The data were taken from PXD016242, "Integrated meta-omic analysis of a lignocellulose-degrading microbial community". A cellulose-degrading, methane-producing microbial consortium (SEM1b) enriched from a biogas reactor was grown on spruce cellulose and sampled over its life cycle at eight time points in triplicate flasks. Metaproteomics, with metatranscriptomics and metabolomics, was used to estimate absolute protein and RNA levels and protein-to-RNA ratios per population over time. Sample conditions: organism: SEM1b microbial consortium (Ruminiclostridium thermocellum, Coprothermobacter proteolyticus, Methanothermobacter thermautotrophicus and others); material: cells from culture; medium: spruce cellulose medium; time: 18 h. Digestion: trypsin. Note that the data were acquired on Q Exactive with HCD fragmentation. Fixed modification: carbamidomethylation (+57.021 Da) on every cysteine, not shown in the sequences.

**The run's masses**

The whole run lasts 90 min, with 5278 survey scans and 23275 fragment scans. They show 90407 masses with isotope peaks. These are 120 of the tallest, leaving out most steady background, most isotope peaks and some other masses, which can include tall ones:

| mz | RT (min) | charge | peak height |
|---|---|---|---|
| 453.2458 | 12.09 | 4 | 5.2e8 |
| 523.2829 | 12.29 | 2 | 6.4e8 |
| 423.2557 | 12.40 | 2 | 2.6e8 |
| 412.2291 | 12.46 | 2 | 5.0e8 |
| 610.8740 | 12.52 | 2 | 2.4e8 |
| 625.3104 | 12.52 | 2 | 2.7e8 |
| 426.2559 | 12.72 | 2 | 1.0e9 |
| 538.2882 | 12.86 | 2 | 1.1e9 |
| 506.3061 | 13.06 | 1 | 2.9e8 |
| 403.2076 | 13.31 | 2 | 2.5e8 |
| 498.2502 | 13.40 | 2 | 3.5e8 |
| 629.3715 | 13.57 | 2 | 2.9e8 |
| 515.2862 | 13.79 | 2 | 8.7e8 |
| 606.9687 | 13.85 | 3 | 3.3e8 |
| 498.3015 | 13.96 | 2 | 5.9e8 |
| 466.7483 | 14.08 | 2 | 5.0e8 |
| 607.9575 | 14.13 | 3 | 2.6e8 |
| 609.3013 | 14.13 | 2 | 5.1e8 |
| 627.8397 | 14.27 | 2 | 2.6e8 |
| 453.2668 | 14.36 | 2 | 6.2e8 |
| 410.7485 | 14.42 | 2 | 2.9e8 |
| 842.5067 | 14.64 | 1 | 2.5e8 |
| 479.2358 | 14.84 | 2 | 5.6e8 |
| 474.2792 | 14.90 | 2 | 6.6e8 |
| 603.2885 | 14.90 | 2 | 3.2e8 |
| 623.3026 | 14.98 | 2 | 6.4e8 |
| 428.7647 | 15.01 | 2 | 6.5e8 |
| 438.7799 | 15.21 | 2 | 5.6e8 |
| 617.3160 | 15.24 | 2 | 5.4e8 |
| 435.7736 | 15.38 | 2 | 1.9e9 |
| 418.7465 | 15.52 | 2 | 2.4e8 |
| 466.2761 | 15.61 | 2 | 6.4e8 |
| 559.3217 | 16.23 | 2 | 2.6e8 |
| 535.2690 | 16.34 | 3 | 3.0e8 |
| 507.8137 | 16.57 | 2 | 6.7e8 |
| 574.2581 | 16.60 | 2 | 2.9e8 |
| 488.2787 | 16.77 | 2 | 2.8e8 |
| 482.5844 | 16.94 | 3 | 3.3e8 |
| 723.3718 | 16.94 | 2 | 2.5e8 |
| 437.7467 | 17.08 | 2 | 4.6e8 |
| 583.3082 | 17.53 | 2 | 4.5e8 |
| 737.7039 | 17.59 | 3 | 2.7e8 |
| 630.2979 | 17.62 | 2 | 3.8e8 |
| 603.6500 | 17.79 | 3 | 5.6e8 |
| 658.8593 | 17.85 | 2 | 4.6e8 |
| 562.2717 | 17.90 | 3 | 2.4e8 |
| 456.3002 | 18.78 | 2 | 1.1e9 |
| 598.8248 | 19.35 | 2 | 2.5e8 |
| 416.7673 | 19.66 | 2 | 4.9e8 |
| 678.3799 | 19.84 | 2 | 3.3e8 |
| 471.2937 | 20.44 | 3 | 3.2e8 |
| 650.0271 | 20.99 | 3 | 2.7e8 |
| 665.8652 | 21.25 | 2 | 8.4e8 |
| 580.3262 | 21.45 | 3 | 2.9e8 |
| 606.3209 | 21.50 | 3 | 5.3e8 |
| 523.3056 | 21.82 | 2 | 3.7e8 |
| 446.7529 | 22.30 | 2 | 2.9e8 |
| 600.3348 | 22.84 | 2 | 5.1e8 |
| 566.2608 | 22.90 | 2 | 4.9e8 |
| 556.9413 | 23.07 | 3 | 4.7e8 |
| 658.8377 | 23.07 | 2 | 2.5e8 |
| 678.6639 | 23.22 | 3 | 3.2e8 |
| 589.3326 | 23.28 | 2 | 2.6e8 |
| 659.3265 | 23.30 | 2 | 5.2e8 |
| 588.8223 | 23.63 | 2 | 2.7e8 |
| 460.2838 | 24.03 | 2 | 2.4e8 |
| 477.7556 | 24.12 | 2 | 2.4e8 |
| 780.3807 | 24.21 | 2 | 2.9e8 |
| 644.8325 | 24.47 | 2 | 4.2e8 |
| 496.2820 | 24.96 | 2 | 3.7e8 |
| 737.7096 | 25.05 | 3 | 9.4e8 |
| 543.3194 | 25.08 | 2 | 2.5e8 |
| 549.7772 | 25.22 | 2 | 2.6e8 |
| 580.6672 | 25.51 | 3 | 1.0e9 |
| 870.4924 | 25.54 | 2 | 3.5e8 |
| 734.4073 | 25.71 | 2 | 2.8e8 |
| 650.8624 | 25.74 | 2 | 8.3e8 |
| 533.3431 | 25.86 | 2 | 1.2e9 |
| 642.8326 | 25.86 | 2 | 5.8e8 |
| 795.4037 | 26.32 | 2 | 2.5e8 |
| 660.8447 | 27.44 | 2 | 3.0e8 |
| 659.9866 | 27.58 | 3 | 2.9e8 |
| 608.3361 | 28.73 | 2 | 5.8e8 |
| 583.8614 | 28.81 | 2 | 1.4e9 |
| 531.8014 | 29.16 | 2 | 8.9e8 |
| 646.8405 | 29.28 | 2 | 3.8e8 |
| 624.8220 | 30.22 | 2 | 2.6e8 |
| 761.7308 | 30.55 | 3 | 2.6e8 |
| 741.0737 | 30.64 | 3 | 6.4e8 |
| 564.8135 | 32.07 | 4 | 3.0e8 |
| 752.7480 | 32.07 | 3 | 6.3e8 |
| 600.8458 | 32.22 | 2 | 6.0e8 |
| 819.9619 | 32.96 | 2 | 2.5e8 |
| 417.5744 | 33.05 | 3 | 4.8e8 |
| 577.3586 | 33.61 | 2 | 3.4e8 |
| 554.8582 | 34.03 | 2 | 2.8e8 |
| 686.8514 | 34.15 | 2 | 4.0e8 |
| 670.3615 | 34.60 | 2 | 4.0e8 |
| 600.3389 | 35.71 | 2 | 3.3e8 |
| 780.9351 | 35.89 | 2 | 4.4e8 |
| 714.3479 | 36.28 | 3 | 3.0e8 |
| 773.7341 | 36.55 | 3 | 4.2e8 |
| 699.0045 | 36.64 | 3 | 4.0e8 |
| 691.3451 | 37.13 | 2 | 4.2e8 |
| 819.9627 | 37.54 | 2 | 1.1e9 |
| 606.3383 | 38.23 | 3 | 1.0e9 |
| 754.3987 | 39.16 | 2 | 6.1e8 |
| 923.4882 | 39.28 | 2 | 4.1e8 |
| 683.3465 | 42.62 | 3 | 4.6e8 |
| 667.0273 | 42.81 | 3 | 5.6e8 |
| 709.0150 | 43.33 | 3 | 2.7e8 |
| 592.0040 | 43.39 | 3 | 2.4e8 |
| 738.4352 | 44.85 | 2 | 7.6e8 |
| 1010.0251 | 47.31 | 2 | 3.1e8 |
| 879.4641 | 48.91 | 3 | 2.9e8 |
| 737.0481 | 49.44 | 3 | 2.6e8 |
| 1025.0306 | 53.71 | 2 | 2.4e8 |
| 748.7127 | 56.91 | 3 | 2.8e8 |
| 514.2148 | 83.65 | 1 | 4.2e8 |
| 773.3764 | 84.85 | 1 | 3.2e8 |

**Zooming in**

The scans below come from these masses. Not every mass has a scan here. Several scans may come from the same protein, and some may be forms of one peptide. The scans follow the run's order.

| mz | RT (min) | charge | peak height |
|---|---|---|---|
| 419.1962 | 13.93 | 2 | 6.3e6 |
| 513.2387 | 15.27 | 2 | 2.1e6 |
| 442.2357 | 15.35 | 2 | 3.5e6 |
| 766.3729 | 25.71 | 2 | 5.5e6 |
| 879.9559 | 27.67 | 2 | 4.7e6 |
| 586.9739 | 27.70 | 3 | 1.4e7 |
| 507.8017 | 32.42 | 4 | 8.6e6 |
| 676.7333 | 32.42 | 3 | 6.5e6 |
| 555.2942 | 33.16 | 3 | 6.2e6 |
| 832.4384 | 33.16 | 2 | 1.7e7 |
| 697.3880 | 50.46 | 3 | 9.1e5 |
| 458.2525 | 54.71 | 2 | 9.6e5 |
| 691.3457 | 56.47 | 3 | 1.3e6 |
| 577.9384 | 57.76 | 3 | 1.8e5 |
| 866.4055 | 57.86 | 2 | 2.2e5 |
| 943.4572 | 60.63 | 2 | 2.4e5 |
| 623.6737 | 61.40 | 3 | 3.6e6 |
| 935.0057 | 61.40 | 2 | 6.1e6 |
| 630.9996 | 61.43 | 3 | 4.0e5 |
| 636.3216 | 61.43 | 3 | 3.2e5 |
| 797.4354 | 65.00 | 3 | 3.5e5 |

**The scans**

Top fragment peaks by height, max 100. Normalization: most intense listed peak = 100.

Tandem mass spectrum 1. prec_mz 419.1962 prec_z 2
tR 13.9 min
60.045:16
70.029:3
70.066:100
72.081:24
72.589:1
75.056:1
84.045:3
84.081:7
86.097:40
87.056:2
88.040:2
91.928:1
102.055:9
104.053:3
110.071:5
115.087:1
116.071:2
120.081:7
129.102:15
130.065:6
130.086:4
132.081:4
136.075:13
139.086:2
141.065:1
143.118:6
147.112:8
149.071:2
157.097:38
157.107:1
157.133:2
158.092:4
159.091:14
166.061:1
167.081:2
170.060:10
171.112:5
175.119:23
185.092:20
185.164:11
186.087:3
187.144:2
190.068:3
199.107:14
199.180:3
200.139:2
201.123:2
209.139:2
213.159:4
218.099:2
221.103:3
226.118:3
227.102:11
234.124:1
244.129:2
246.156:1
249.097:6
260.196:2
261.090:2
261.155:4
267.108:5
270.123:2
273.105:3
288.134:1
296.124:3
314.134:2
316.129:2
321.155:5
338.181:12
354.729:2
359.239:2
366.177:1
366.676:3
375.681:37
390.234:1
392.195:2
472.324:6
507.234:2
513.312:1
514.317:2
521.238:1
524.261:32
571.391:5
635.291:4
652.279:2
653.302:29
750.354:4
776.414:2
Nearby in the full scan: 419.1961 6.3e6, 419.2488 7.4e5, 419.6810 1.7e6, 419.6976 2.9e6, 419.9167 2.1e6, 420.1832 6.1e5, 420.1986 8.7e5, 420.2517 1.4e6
Fragment ions: none made
Possible sequences: unidentified

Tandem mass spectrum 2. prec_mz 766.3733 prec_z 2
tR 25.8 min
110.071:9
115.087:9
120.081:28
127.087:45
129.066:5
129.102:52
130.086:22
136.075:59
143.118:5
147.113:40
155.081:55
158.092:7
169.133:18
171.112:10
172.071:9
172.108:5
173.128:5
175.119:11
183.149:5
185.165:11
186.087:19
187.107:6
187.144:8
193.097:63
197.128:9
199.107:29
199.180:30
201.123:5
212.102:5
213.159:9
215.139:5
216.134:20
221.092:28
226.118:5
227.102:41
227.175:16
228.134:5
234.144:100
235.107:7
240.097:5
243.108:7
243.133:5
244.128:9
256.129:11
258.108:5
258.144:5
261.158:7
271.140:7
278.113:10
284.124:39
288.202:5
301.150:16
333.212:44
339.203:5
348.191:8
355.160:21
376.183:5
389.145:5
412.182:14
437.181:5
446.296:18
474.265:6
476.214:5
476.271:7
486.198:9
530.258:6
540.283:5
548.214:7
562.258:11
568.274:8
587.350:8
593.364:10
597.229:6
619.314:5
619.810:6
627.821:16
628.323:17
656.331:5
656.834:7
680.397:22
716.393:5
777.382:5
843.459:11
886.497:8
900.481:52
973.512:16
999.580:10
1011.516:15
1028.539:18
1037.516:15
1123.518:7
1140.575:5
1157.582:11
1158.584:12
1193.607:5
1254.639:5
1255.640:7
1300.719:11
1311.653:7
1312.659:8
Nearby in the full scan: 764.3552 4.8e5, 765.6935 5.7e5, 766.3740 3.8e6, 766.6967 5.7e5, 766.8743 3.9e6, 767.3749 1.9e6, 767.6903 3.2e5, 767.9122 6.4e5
Fragment ions: 147.113 -> y1, 234.144 -> y2, 333.212 -> y3, 446.296 -> y4, 593.364 -> y5, 680.397 -> y6, 843.459 -> y7, 900.481 -> y8, 1028.539 -> y9, 1157.582 -> y10, 1254.639 -> y11, 627.821 -> y11++, 1311.653 -> y12, 656.331 -> y12++, 221.092 -> b2, 278.113 -> b3, 129.102 -> y1-H2O, 130.086 -> y1-NH3, 216.134 -> y2-H2O, 1011.516 -> y9-NH3, 486.198 -> b5-H2O, 193.097 -> a2, 127.087 -> internal GP-CO, 155.081 -> internal GP, 158.092 -> internal QG-CO, 185.165 -> internal LV-CO, 186.087 -> internal QG, 187.107 -> internal VS, 199.107 -> internal PE-CO, 213.159 -> internal LV, 227.102 -> internal PE, 235.107 -> internal SF, 240.097 -> internal EQ-H2O, 258.108 -> internal EQ, 261.158 -> internal FL, 284.124 -> internal GPE, 348.191 -> internal SFL, 355.160 -> internal PEQ, 412.182 -> internal GPEQ, 120.081 -> F immonium, 136.075 -> Y immonium, 628.323 -> y11++ isotope, 656.834 -> y12++ isotope, 1158.584 -> y10 isotope, 1255.640 -> y11 isotope, 1312.659 -> y12 isotope
Possible sequences:
#1 GYGPEQGYSFLVSK (firm, 99%)

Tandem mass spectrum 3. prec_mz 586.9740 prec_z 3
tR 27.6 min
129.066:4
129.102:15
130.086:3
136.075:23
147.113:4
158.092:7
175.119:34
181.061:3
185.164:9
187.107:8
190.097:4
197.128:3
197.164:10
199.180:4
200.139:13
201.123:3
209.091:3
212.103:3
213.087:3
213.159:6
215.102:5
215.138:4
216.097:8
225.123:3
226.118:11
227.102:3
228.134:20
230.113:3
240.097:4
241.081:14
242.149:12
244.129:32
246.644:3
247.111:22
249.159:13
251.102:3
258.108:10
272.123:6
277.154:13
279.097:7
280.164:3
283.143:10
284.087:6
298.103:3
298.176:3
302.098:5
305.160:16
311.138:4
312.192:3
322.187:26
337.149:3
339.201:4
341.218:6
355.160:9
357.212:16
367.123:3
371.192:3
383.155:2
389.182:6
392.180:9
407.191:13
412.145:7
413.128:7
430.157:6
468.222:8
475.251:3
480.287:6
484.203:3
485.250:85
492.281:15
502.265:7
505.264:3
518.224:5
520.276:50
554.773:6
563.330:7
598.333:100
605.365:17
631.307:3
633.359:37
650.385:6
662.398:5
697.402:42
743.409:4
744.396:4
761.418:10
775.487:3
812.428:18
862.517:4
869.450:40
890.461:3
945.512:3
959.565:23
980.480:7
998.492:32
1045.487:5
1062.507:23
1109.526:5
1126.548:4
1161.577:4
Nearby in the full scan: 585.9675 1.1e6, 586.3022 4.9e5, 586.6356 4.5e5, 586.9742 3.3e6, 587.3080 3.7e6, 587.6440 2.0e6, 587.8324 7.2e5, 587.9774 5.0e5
Fragment ions: 175.119 -> y1, 322.187 -> y2, 485.250 -> y3, 598.333 -> y4, 697.402 -> y5, 812.428 -> y6, 869.450 -> y7, 998.492 -> y8, 1126.548 -> y9, 244.129 -> b2, 407.191 -> b3, 520.276 -> b4, 633.359 -> b5, 761.418 -> b6, 890.461 -> b7, 1062.507 -> b9, 1161.577 -> b10, 158.092 -> y1-NH3, 305.160 -> y2-NH3, 468.222 -> y3-NH3, 980.480 -> y8-H2O, 1109.526 -> y9-NH3, 554.773 -> y9-H2O++, 226.118 -> b2-H2O, 227.102 -> b2-NH3, 389.182 -> b3-H2O, 502.265 -> b4-H2O, 743.409 -> b6-H2O, 744.396 -> b6-NH3, 1045.487 -> b9-NH3, 492.281 -> a4, 605.365 -> a5, 185.164 -> internal VL-CO, 187.107 -> internal DV-CO, 213.159 -> internal VL, 215.102 -> internal DV, 230.113 -> internal QE-CO, 240.097 -> internal QE-H2O, 242.149 -> internal IQ, 249.159 -> internal YI-CO, 251.102 -> internal DY-CO, 258.108 -> internal QE, 272.123 -> internal GDV, 277.154 -> internal YI, 279.097 -> internal DY, 283.143 -> internal YF-CO, 284.087 -> internal EGD-H2O, 302.098 -> internal EGD, 311.138 -> internal YF, 371.192 -> internal IQE, 392.180 -> internal DYI, 430.157 -> internal QEGD, 505.264 -> internal DYII, 136.075 -> Y immonium
Possible sequences:
#1 KDYIIQEGDVLYFR (firm, 99%)

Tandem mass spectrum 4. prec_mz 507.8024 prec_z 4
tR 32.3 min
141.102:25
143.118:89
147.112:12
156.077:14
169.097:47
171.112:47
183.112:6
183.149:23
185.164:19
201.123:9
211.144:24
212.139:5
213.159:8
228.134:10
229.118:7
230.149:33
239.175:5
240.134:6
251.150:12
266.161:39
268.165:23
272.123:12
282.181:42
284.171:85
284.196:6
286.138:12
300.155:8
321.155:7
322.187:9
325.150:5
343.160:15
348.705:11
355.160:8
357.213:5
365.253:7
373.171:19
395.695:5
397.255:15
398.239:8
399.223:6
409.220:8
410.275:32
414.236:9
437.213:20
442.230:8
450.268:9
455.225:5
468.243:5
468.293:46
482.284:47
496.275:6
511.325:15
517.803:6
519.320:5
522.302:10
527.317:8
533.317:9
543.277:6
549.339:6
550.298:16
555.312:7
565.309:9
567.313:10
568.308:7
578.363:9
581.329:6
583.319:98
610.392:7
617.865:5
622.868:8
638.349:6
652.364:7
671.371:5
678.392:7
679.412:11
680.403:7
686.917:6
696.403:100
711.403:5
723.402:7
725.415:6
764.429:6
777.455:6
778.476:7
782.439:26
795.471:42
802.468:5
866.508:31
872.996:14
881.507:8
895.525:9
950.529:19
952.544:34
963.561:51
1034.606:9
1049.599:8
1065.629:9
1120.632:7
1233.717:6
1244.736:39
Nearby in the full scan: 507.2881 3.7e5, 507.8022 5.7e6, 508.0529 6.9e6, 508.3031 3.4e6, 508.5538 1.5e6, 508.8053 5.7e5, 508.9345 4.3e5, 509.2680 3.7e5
Fragment ions: 147.112 -> y1, 284.171 -> y2, 397.255 -> y3, 468.293 -> y4, 583.319 -> y5, 696.403 -> y6, 348.705 -> y6++, 795.471 -> y7, 398.239 -> y7++, 866.508 -> y8, 963.561 -> y9, 482.284 -> y9++, 1034.606 -> y10, 517.803 -> y10++, 1244.736 -> y12, 622.868 -> y12++, 686.917 -> y13++, 872.996 -> y17++, 171.112 -> b2, 284.196 -> b3, 555.312 -> b6, 881.507 -> b9, 1065.629 -> b11, 533.317 -> b11++, 1233.717 -> b13, 266.161 -> y2-H2O, 565.309 -> y5-H2O, 678.392 -> y6-H2O, 777.455 -> y7-H2O, 638.349 -> b7-H2O, 143.118 -> a2, 527.317 -> a6, 141.102 -> internal AP-CO, 169.097 -> internal AP, 183.112 -> internal VT-H2O, 183.149 -> internal PL-CO, 185.164 -> internal VI-CO, 201.123 -> internal VT, 211.144 -> internal PL, 212.139 -> internal TK-H2O, 213.159 -> internal VI, 228.134 -> internal GIG, 229.118 -> internal ID, 230.149 -> internal TK, 240.134 -> internal APA, 251.150 -> internal LH, 268.165 -> internal PAV, 272.123 -> internal GDV, 282.181 -> internal PLA, 286.138 -> internal IGD, 300.155 -> internal IDA, 322.187 -> internal ALH, 343.160 -> internal GIGD, 373.171 -> internal GDVT, 399.223 -> internal AVID, 410.275 -> internal KPLA, 437.213 -> internal DALH, 450.268 -> internal PLAPA, 496.275 -> internal PAVID, 549.339 -> internal PLAPAV, 567.313 -> internal PAVIDA
Possible sequences:
#1 LGIGDVTKPLAPAVIDALHK (firm, 99%)

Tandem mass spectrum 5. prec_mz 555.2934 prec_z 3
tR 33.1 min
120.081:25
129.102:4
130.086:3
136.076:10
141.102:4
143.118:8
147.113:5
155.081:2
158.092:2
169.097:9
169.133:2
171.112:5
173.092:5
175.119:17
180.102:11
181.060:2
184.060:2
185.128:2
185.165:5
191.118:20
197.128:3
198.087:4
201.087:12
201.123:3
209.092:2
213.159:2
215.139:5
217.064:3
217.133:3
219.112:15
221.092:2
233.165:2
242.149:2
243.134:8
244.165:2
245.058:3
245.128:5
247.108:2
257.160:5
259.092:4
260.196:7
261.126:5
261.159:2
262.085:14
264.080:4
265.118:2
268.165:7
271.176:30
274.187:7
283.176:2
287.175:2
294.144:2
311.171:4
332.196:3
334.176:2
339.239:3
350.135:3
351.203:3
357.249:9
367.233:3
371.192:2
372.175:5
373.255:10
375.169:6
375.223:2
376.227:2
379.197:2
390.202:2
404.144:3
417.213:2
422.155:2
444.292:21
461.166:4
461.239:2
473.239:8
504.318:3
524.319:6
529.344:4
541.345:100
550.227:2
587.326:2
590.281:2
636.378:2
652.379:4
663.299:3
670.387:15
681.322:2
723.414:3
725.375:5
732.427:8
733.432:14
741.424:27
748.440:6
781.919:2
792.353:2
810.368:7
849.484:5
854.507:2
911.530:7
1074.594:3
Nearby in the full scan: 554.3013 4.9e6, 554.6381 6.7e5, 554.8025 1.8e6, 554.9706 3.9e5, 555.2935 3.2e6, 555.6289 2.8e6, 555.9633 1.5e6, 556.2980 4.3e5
Fragment ions: 175.119 -> y1, 274.187 -> y2, 373.255 -> y3, 444.292 -> y4, 541.345 -> y5, 271.176 -> y5++, 670.387 -> y6, 741.424 -> y7, 854.507 -> y8, 911.530 -> y9, 1074.594 -> y10, 219.112 -> b2, 332.196 -> b3, 461.239 -> b4, 590.281 -> b5, 810.368 -> b7, 158.092 -> y1-NH3, 257.160 -> y2-NH3, 524.319 -> y5-NH3, 652.379 -> y6-H2O, 723.414 -> y7-H2O, 792.353 -> b7-H2O, 191.118 -> a2, 141.102 -> internal PA-CO, 143.118 -> internal GI-CO, 169.097 -> internal PA, 171.112 -> internal GI, 173.092 -> internal AE-CO, 185.128 -> internal IA, 201.087 -> internal AE, 215.139 -> internal LE-CO, 221.092 -> internal YG, 233.165 -> internal FL-CO, 242.149 -> internal GIA, 243.134 -> internal LE, 259.092 -> internal EE, 261.159 -> internal FL, 268.165 -> internal PAV, 334.176 -> internal YGI, 350.135 -> internal EYG, 367.233 -> internal PAVV, 371.192 -> internal GIAE, 372.175 -> internal LEE, 390.202 -> internal FLE, 404.144 -> internal EEY-H2O, 422.155 -> internal EEY, 120.081 -> F immonium, 136.076 -> Y immonium
Possible sequences:
#1 AFLEEYGIAEPAVVR (firm, 99%)

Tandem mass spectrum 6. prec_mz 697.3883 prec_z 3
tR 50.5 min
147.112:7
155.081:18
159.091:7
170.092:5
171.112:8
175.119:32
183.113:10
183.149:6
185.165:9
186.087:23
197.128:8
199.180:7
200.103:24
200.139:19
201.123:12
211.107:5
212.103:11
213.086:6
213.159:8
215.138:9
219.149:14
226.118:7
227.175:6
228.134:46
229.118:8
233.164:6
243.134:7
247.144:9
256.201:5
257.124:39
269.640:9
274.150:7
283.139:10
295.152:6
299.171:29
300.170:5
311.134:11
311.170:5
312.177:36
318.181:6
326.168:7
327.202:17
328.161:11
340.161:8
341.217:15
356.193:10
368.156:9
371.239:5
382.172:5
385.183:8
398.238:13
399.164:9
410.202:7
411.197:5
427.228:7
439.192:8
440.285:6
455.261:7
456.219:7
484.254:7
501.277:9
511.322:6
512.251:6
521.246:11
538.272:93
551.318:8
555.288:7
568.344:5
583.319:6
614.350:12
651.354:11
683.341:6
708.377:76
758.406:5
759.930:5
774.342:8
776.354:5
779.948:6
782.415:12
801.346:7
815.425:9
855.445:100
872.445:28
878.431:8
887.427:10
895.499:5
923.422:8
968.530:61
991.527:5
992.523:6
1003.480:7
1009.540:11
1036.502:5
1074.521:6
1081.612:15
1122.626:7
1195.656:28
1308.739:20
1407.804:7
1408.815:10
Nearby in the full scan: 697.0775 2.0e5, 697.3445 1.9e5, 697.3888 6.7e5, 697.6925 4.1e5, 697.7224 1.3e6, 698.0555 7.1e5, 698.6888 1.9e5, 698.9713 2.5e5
Fragment ions: 175.119 -> y1, 312.177 -> y2, 538.272 -> y4, 269.640 -> y4++, 651.354 -> y5, 708.377 -> y6, 855.445 -> y7, 968.530 -> y8, 1081.612 -> y9, 1195.656 -> y10, 1308.739 -> y11, 1407.804 -> y12, 200.103 -> b3, 257.124 -> b4, 385.183 -> b5, 456.219 -> b6, 555.288 -> b7, 683.341 -> b8, 782.415 -> b9, 895.499 -> b10, 1009.540 -> b11, 1122.626 -> b12, 295.152 -> y2-NH3, 521.246 -> y4-NH3, 759.930 -> y13-NH3++, 368.156 -> b5-NH3, 439.192 -> b6-NH3, 991.527 -> b11-H2O, 171.112 -> internal AV, 185.165 -> internal VL-CO, 186.087 -> internal GQ, 199.180 -> internal IL-CO, 200.139 -> internal VQ-CO, 213.159 -> internal VL, 227.175 -> internal IL, 228.134 -> internal VQ, 299.171 -> internal QAV, 318.181 -> internal LFG, 327.202 -> internal VQV, 328.161 -> internal AAGQ, 341.217 -> internal QVL, 356.193 -> internal GQAV, 398.238 -> internal AVQV, 427.228 -> internal QAVQ, 440.285 -> internal VQVL, 455.261 -> internal QVLN, 992.523 -> b11-H2O isotope, 1408.815 -> y12 isotope
Possible sequences:
#1 GAAGQAVQVLNILFGLPEHR (firm, 99%)

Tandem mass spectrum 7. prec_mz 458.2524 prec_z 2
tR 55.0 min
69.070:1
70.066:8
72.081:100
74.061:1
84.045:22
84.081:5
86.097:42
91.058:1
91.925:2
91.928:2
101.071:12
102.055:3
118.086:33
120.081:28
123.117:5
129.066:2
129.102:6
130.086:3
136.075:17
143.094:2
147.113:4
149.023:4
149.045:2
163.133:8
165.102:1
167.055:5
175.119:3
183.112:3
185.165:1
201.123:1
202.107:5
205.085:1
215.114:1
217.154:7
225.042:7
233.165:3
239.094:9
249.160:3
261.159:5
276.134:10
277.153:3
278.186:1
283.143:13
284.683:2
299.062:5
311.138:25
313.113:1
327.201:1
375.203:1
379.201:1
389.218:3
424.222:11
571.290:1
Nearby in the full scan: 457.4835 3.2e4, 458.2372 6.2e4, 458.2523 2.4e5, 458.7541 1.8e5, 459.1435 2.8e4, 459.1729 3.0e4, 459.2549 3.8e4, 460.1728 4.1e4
Fragment ions: 118.086 -> y1, 217.154 -> y2, 311.138 -> b2, 424.222 -> b3, 571.290 -> b4, 327.201 -> y3-H2O, 283.143 -> a2, 233.165 -> internal IF-CO, 249.160 -> internal YI-CO, 261.159 -> internal IF, 276.134 -> internal FQ, 277.153 -> internal YI, 375.203 -> internal FQV, 389.218 -> internal IFQ, 72.081 -> V immonium, 84.045 -> Q-NH3 immonium, 86.097 -> L/I immonium, 101.071 -> Q immonium, 120.081 -> F immonium, 136.075 -> Y immonium
Possible sequences:
#1 FYIFQVV (good, 90%)

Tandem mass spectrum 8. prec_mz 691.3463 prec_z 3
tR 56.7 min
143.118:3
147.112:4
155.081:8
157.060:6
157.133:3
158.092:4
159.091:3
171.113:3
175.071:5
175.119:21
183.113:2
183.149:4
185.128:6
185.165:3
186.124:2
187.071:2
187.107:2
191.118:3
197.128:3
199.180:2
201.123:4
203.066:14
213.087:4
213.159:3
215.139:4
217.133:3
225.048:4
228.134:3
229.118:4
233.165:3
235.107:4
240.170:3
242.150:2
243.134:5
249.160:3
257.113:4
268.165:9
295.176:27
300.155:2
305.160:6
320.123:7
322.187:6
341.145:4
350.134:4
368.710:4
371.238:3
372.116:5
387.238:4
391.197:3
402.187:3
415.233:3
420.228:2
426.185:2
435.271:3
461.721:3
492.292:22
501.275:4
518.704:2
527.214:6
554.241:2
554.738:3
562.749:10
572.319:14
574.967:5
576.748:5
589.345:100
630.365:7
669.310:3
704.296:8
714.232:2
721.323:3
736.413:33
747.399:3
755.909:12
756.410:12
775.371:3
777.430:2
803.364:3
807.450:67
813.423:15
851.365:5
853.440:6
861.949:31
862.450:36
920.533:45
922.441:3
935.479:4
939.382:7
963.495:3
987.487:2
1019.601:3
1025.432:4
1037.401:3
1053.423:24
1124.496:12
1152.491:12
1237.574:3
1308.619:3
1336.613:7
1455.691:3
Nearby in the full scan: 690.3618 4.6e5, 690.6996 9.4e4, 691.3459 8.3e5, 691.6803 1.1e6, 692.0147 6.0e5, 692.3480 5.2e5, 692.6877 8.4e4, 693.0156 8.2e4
Fragment ions: none made
Possible sequences: unassigned

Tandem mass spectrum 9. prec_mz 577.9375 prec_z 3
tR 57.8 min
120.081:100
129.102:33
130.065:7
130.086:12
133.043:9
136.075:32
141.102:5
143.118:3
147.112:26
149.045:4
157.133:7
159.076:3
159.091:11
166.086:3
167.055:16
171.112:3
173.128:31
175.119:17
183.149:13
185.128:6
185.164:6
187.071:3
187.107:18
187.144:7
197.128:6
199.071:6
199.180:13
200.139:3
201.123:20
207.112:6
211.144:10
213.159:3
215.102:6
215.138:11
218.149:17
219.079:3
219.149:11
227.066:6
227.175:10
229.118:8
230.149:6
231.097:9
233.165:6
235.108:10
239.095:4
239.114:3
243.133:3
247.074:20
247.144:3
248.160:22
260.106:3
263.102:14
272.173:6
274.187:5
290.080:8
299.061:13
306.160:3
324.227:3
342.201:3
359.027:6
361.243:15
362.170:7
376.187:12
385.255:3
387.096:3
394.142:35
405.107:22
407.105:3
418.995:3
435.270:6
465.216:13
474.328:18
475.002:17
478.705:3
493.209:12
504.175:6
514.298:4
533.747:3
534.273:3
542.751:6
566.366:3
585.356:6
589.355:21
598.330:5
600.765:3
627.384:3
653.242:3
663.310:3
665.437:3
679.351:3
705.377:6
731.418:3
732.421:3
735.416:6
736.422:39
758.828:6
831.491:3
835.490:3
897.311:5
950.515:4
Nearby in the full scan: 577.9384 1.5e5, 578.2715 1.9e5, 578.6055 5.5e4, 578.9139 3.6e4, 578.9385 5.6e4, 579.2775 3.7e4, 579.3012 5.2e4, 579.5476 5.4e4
Fragment ions: 147.112 -> y1, 248.160 -> y2, 361.243 -> y3, 474.328 -> y4, 589.355 -> y5, 736.422 -> y6, 835.490 -> y7, 950.515 -> y8, 247.074 -> b2, 394.142 -> b3, 493.209 -> b4, 653.242 -> b5, 897.311 -> b7, 129.102 -> y1-H2O, 130.086 -> y1-NH3, 230.149 -> y2-H2O, 219.079 -> a2, 465.216 -> a4, 342.201 -> internal DLL, 362.170 -> internal DFV, 376.187 -> internal FDL, 387.096 -> internal CED-H2O, 405.107 -> internal CED, 504.175 -> internal VCED, 120.081 -> F immonium, 133.043 -> C(cam) immonium
Possible sequences:
#1 MDFVCEDVFDLLTK (firm, 99%)

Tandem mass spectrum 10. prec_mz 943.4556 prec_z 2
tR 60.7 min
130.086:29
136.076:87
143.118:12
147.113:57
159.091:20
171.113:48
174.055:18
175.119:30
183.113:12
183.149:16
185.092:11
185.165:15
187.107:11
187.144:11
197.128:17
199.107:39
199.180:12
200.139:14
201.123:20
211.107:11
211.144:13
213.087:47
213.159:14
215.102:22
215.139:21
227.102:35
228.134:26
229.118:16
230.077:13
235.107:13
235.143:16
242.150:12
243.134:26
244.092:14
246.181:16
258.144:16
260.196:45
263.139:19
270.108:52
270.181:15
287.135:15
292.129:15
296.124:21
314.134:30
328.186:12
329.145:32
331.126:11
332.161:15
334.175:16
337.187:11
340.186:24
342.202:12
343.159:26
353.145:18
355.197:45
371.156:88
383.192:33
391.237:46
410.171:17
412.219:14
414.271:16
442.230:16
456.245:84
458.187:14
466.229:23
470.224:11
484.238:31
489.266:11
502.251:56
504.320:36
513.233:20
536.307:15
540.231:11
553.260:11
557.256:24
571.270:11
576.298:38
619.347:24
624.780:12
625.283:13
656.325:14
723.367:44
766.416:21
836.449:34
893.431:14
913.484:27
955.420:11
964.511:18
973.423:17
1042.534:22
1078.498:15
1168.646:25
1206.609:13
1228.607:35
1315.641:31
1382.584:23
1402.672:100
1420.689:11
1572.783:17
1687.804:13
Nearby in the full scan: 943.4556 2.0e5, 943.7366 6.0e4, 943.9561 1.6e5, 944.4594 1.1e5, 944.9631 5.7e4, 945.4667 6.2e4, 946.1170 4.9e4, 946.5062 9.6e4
Fragment ions: 147.113 -> y1, 260.196 -> y2, 391.237 -> y3, 504.320 -> y4, 619.347 -> y5, 766.416 -> y6, 913.484 -> y7, 1042.534 -> y8, 1228.607 -> y9, 1315.641 -> y10, 1402.672 -> y11, 1572.783 -> y13, 1687.804 -> y14, 199.107 -> b2, 314.134 -> b3, 371.156 -> b4, 484.238 -> b5, 571.270 -> b6, 973.423 -> b9, 1382.584 -> b12, 130.086 -> y1-NH3, 296.124 -> b3-H2O, 353.145 -> b4-H2O, 466.229 -> b5-H2O, 553.260 -> b6-H2O, 955.420 -> b9-H2O, 171.113 -> a2, 343.159 -> a4, 456.245 -> a5, 258.144 -> internal GIS, 270.108 -> internal PDG, 383.192 -> internal PDGI, 410.171 -> internal FFD, 470.224 -> internal PDGIS, 557.256 -> internal PDGISS, 159.091 -> W immonium
Possible sequences:
#1 TPDGISSWEFFDIMLK (firm, 99%)

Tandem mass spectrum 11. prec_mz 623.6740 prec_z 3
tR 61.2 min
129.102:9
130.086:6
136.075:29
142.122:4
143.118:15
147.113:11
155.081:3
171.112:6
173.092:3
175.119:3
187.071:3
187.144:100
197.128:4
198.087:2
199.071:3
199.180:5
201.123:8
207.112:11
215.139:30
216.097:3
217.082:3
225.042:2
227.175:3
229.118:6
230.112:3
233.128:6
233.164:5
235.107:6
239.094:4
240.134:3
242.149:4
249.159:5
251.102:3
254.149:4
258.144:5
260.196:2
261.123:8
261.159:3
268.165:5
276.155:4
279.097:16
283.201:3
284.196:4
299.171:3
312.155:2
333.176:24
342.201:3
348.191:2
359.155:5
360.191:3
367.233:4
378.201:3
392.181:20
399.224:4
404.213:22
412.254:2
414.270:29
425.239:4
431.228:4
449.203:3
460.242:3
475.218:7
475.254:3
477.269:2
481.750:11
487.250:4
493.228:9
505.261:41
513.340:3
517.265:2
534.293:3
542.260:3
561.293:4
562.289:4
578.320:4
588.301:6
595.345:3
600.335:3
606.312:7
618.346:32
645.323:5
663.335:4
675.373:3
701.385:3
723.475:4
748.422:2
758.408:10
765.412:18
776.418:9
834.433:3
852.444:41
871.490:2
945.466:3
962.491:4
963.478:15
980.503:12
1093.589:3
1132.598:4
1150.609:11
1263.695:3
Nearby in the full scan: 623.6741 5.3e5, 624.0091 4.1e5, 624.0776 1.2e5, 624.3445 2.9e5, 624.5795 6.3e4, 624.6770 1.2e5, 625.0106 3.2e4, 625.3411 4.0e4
Fragment ions: 147.113 -> y1, 276.155 -> y2, 333.176 -> y3, 404.213 -> y4, 505.261 -> y5, 618.346 -> y6, 765.412 -> y7, 852.444 -> y8, 980.503 -> y9, 1093.589 -> y10, 1150.609 -> y11, 1263.695 -> y12, 215.139 -> b2, 378.201 -> b3, 493.228 -> b4, 606.312 -> b5, 776.418 -> b7, 129.102 -> y1-H2O, 130.086 -> y1-NH3, 258.144 -> y2-H2O, 487.250 -> y5-H2O, 600.335 -> y6-H2O, 834.433 -> y8-H2O, 962.491 -> y9-H2O, 963.478 -> y9-NH3, 481.750 -> y9-H2O++, 1132.598 -> y11-H2O, 197.128 -> b2-H2O, 360.191 -> b3-H2O, 475.218 -> b4-H2O, 588.301 -> b5-H2O, 701.385 -> b6-H2O, 758.408 -> b7-H2O, 871.490 -> b8-H2O, 187.144 -> a2, 578.320 -> a5, 748.422 -> a7, 143.118 -> internal LG-CO, 155.081 -> internal TA-H2O, 171.112 -> internal LG, 173.092 -> internal TA, 187.071 -> internal GE, 198.087 -> internal QS-H2O, 199.180 -> internal LL-CO, 201.123 -> internal DL-CO, 207.112 -> internal SF-CO, 216.097 -> internal QS, 227.175 -> internal LL, 229.118 -> internal DL, 230.112 -> internal TAG, 233.164 -> internal FL-CO, 235.107 -> internal SF, 242.149 -> internal LQ, 251.102 -> internal YD-CO, 261.159 -> internal FL, 279.097 -> internal YD, 284.196 -> internal LLG, 299.171 -> internal GLQ, 342.201 -> internal DLL, 348.191 -> internal SFL, 359.155 -> internal TAGE, 392.181 -> internal LYD, 399.224 -> internal DLLG, 412.254 -> internal LGLQ, 136.075 -> Y immonium
Possible sequences:
#1 TLYDLLGLQSFLTAGEK (firm, 99%)

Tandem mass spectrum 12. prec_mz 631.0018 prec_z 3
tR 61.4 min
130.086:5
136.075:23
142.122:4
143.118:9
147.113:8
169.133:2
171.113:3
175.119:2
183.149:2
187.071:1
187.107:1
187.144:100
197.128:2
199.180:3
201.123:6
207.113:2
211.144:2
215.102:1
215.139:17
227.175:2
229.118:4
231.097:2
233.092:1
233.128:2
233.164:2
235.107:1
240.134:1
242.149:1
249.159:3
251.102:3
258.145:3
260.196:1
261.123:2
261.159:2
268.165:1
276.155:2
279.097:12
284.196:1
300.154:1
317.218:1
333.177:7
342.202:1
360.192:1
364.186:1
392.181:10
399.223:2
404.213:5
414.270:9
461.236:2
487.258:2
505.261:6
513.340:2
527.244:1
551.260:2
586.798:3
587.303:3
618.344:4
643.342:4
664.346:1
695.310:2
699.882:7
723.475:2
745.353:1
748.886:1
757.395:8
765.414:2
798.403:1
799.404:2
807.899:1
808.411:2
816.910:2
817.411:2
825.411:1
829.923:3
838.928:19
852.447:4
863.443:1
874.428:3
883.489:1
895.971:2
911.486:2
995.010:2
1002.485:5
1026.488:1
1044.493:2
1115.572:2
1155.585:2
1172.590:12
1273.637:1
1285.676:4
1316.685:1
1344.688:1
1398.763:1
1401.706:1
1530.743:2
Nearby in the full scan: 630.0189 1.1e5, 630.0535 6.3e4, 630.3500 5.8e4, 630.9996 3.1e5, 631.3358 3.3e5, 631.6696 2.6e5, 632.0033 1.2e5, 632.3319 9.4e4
Fragment ions: none made
Possible sequences: none found

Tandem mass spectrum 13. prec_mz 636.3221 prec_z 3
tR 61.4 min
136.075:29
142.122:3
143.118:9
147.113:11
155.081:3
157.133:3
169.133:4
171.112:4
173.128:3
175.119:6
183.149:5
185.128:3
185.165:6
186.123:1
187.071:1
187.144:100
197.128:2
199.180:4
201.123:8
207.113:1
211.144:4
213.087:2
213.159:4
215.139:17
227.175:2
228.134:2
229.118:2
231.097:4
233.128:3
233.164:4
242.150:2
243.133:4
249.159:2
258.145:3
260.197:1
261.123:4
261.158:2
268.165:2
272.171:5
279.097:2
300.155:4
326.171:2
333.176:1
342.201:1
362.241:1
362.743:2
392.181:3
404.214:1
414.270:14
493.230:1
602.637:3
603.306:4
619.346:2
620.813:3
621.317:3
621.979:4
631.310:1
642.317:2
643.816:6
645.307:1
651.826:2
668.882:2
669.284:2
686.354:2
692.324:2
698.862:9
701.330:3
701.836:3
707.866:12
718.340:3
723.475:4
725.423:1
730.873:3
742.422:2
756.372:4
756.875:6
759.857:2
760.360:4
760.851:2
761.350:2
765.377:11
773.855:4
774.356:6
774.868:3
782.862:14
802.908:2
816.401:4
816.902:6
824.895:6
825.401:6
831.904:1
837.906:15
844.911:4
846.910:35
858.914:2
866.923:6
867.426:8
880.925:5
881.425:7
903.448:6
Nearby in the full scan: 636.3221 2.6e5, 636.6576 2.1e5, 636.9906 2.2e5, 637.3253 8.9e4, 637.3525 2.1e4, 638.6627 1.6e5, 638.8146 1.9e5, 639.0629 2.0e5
Fragment ions: none made
Possible sequences: no confident match

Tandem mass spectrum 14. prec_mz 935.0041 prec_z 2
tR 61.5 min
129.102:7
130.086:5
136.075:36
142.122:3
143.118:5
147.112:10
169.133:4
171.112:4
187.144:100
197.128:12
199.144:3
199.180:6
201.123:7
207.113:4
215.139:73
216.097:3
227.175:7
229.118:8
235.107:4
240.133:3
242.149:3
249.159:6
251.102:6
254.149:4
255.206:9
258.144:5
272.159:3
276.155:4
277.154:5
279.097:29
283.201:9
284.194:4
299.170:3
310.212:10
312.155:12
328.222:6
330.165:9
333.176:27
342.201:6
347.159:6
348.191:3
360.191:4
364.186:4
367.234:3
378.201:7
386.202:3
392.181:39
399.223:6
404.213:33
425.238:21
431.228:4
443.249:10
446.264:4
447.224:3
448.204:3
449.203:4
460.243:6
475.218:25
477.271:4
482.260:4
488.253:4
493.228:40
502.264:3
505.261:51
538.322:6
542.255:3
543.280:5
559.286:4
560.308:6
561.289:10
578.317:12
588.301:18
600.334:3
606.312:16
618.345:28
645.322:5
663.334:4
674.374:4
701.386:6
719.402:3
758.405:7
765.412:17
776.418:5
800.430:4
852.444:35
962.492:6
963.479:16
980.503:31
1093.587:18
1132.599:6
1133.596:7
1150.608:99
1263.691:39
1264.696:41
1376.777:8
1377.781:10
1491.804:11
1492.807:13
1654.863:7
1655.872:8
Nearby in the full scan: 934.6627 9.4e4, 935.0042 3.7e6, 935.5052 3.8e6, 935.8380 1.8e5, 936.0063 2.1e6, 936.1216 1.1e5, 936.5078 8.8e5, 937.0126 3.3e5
Same neutral mass as scan 11, in a different charge state and at about the same time. Recurring here: scan 11's y5, y6, y7, y8, y9, y10, y11 and y12.
Fragment ions: 147.112 -> y1, 276.155 -> y2, 333.176 -> y3, 404.213 -> y4, 505.261 -> y5, 618.345 -> y6, 765.412 -> y7, 852.444 -> y8, 980.503 -> y9, 1093.587 -> y10, 1150.608 -> y11, 1263.691 -> y12, 1376.777 -> y13, 1491.804 -> y14, 1654.863 -> y15, 215.139 -> b2, 378.201 -> b3, 493.228 -> b4, 606.312 -> b5, 719.402 -> b6, 776.418 -> b7, 129.102 -> y1-H2O, 130.086 -> y1-NH3, 258.144 -> y2-H2O, 386.202 -> y4-H2O, 600.334 -> y6-H2O, 962.492 -> y9-H2O, 963.479 -> y9-NH3, 1132.599 -> y11-H2O, 197.128 -> b2-H2O, 360.191 -> b3-H2O, 475.218 -> b4-H2O, 588.301 -> b5-H2O, 701.386 -> b6-H2O, 758.405 -> b7-H2O, 187.144 -> a2, 578.317 -> a5, 143.118 -> internal LG-CO, 171.112 -> internal LG, 199.180 -> internal LL-CO, 201.123 -> internal DL-CO, 207.113 -> internal SF-CO, 216.097 -> internal QS, 227.175 -> internal LL, 229.118 -> internal DL, 235.107 -> internal SF, 242.149 -> internal LQ, 249.159 -> internal LY-CO, 251.102 -> internal YD-CO, 277.154 -> internal LY, 279.097 -> internal YD, 284.194 -> internal LLG, 299.170 -> internal GLQ, 342.201 -> internal DLL, 348.191 -> internal SFL, 392.181 -> internal LYD, 399.223 -> internal DLLG, 136.075 -> Y immonium, 1133.596 -> y11-H2O isotope, 1264.696 -> y12 isotope, 1377.781 -> y13 isotope, 1492.807 -> y14 isotope, 1655.872 -> y15 isotope
Possible sequences:
#1 TLYDLLGLQSFLTAGEK (firm, 99%)

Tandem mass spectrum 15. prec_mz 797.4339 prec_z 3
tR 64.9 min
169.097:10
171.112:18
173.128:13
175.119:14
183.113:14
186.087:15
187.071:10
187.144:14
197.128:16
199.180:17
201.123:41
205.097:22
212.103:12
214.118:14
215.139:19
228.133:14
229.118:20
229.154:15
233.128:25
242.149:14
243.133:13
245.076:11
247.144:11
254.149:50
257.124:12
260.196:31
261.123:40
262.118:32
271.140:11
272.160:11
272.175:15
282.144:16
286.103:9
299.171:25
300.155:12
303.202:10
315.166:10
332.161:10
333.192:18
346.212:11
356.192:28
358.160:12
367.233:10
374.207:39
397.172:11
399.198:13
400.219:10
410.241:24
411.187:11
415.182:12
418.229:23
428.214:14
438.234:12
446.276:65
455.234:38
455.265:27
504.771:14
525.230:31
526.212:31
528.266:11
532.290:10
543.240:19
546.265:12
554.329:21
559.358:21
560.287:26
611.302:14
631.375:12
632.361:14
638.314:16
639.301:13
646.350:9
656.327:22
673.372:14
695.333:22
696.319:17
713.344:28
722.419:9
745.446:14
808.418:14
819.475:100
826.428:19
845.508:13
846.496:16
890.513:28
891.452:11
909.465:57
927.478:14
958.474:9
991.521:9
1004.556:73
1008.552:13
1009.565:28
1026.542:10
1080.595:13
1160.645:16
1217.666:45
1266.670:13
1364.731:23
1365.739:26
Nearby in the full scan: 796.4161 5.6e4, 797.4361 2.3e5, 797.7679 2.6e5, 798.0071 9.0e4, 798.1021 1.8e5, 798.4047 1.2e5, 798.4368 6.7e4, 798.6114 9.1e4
Fragment ions: 260.196 -> y2, 446.276 -> y3, 559.358 -> y4, 722.419 -> y5, 819.475 -> y6, 410.241 -> y6++, 890.513 -> y7, 1004.556 -> y8, 1160.645 -> y10, 1217.666 -> y11, 1364.731 -> y12, 186.087 -> b2, 299.171 -> b3, 428.214 -> b4, 543.240 -> b5, 656.327 -> b6, 713.344 -> b7, 826.428 -> b8, 927.478 -> b9, 1026.542 -> b10, 282.144 -> b3-NH3, 411.187 -> b4-NH3, 525.230 -> b5-H2O, 526.212 -> b5-NH3, 638.314 -> b6-H2O, 639.301 -> b6-NH3, 695.333 -> b7-H2O, 696.319 -> b7-NH3, 808.418 -> b8-H2O, 909.465 -> b9-H2O, 400.219 -> a4, 169.097 -> internal AP, 171.112 -> internal GL, 173.128 -> internal TV-CO, 183.113 -> internal TV-H2O, 187.144 -> internal LT-CO, 197.128 -> internal LT-H2O, 201.123 -> internal TV, 205.097 -> internal FG, 214.118 -> internal VN, 215.139 -> internal LT, 229.118 -> internal DI, 233.128 -> internal PY-CO, 243.133 -> internal LE, 245.076 -> internal ED, 247.144 -> internal VF, 254.149 -> internal GLT-H2O, 261.123 -> internal PY, 262.118 -> internal FGG, 271.140 -> internal GVN, 272.160 -> internal GLT, 300.155 -> internal GLE, 332.161 -> internal APY, 358.160 -> internal LED, 374.207 -> internal PYI, 415.182 -> internal GLED, 560.287 -> internal PYIW, 673.372 -> internal PYIWL, 1365.739 -> y12 isotope
Possible sequences:
#1 QGLEDIGLTVFGGVNAPYIWLK (firm, 99%)

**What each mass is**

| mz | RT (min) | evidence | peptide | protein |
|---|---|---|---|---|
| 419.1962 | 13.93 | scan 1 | unlabelled | - |
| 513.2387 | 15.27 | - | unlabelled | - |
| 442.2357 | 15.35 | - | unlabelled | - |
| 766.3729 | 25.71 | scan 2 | GYGPEQGYSFLVSK | dapL |
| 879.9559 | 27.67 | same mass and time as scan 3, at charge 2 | KDYIIQEGDVLYFR | GTP-dependent nucleic acid-binding protein EngD (B5Y9Z6) |
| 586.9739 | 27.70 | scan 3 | KDYIIQEGDVLYFR | GTP-dependent nucleic acid-binding protein EngD (B5Y9Z6) |
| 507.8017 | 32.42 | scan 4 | LGIGDVTKPLAPAVIDALHK | dapL |
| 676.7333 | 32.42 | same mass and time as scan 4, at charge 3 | LGIGDVTKPLAPAVIDALHK | dapL |
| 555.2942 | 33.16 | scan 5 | AFLEEYGIAEPAVVR | GTP-dependent nucleic acid-binding protein EngD (B5Y9Z6) |
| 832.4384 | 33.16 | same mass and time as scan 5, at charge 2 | AFLEEYGIAEPAVVR | GTP-dependent nucleic acid-binding protein EngD (B5Y9Z6) |
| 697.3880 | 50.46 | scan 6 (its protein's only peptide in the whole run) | GAAGQAVQVLNILFGLPEHR | argC (rests on one peptide) |
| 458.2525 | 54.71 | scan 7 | FYIFQVV | SAM-dependent methyltransferase (A3DFL8) |
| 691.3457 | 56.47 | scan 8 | unlabelled | - |
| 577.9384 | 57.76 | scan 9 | MDFVCEDVFDLLTK | SAM-dependent methyltransferase (A3DFL8) |
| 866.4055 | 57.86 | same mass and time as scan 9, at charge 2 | MDFVCEDVFDLLTK | SAM-dependent methyltransferase (A3DFL8) |
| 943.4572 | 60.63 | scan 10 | TPDGISSWEFFDIMLK | dapL |
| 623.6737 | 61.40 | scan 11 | TLYDLLGLQSFLTAGEK | GTP-dependent nucleic acid-binding protein EngD (B5Y9Z6) |
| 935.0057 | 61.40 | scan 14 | TLYDLLGLQSFLTAGEK | GTP-dependent nucleic acid-binding protein EngD (B5Y9Z6) |
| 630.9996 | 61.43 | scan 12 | unlabelled | - |
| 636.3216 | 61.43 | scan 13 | unlabelled | - |
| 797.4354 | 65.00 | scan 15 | QGLEDIGLTVFGGVNAPYIWLK | dapL |

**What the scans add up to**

- Scans 2, 4, 10 and 15: 4 peptides of LL-diaminopimelate aminotransferase (dapL, A3DK17, Acetivibrio thermocellus). These scans cover residues 39-58, 71-84 and 330-367 of its 410 residues.
- Scans 3, 5, 11 and 14: 3 peptides of GTP-dependent nucleic acid-binding protein EngD (COPRO5265_1291, B5Y9Z6, Coprothermobacter proteolyticus). These scans cover residues 235-249, 253-269 and 328-341 of its 344 residues.
- Scans 7 and 9: 2 peptides of SAM-dependent methyltransferase (Cthe_1519, A3DFL8, Acetivibrio thermocellus). These scans cover residues 285-298 and 403-409 of its 409 residues.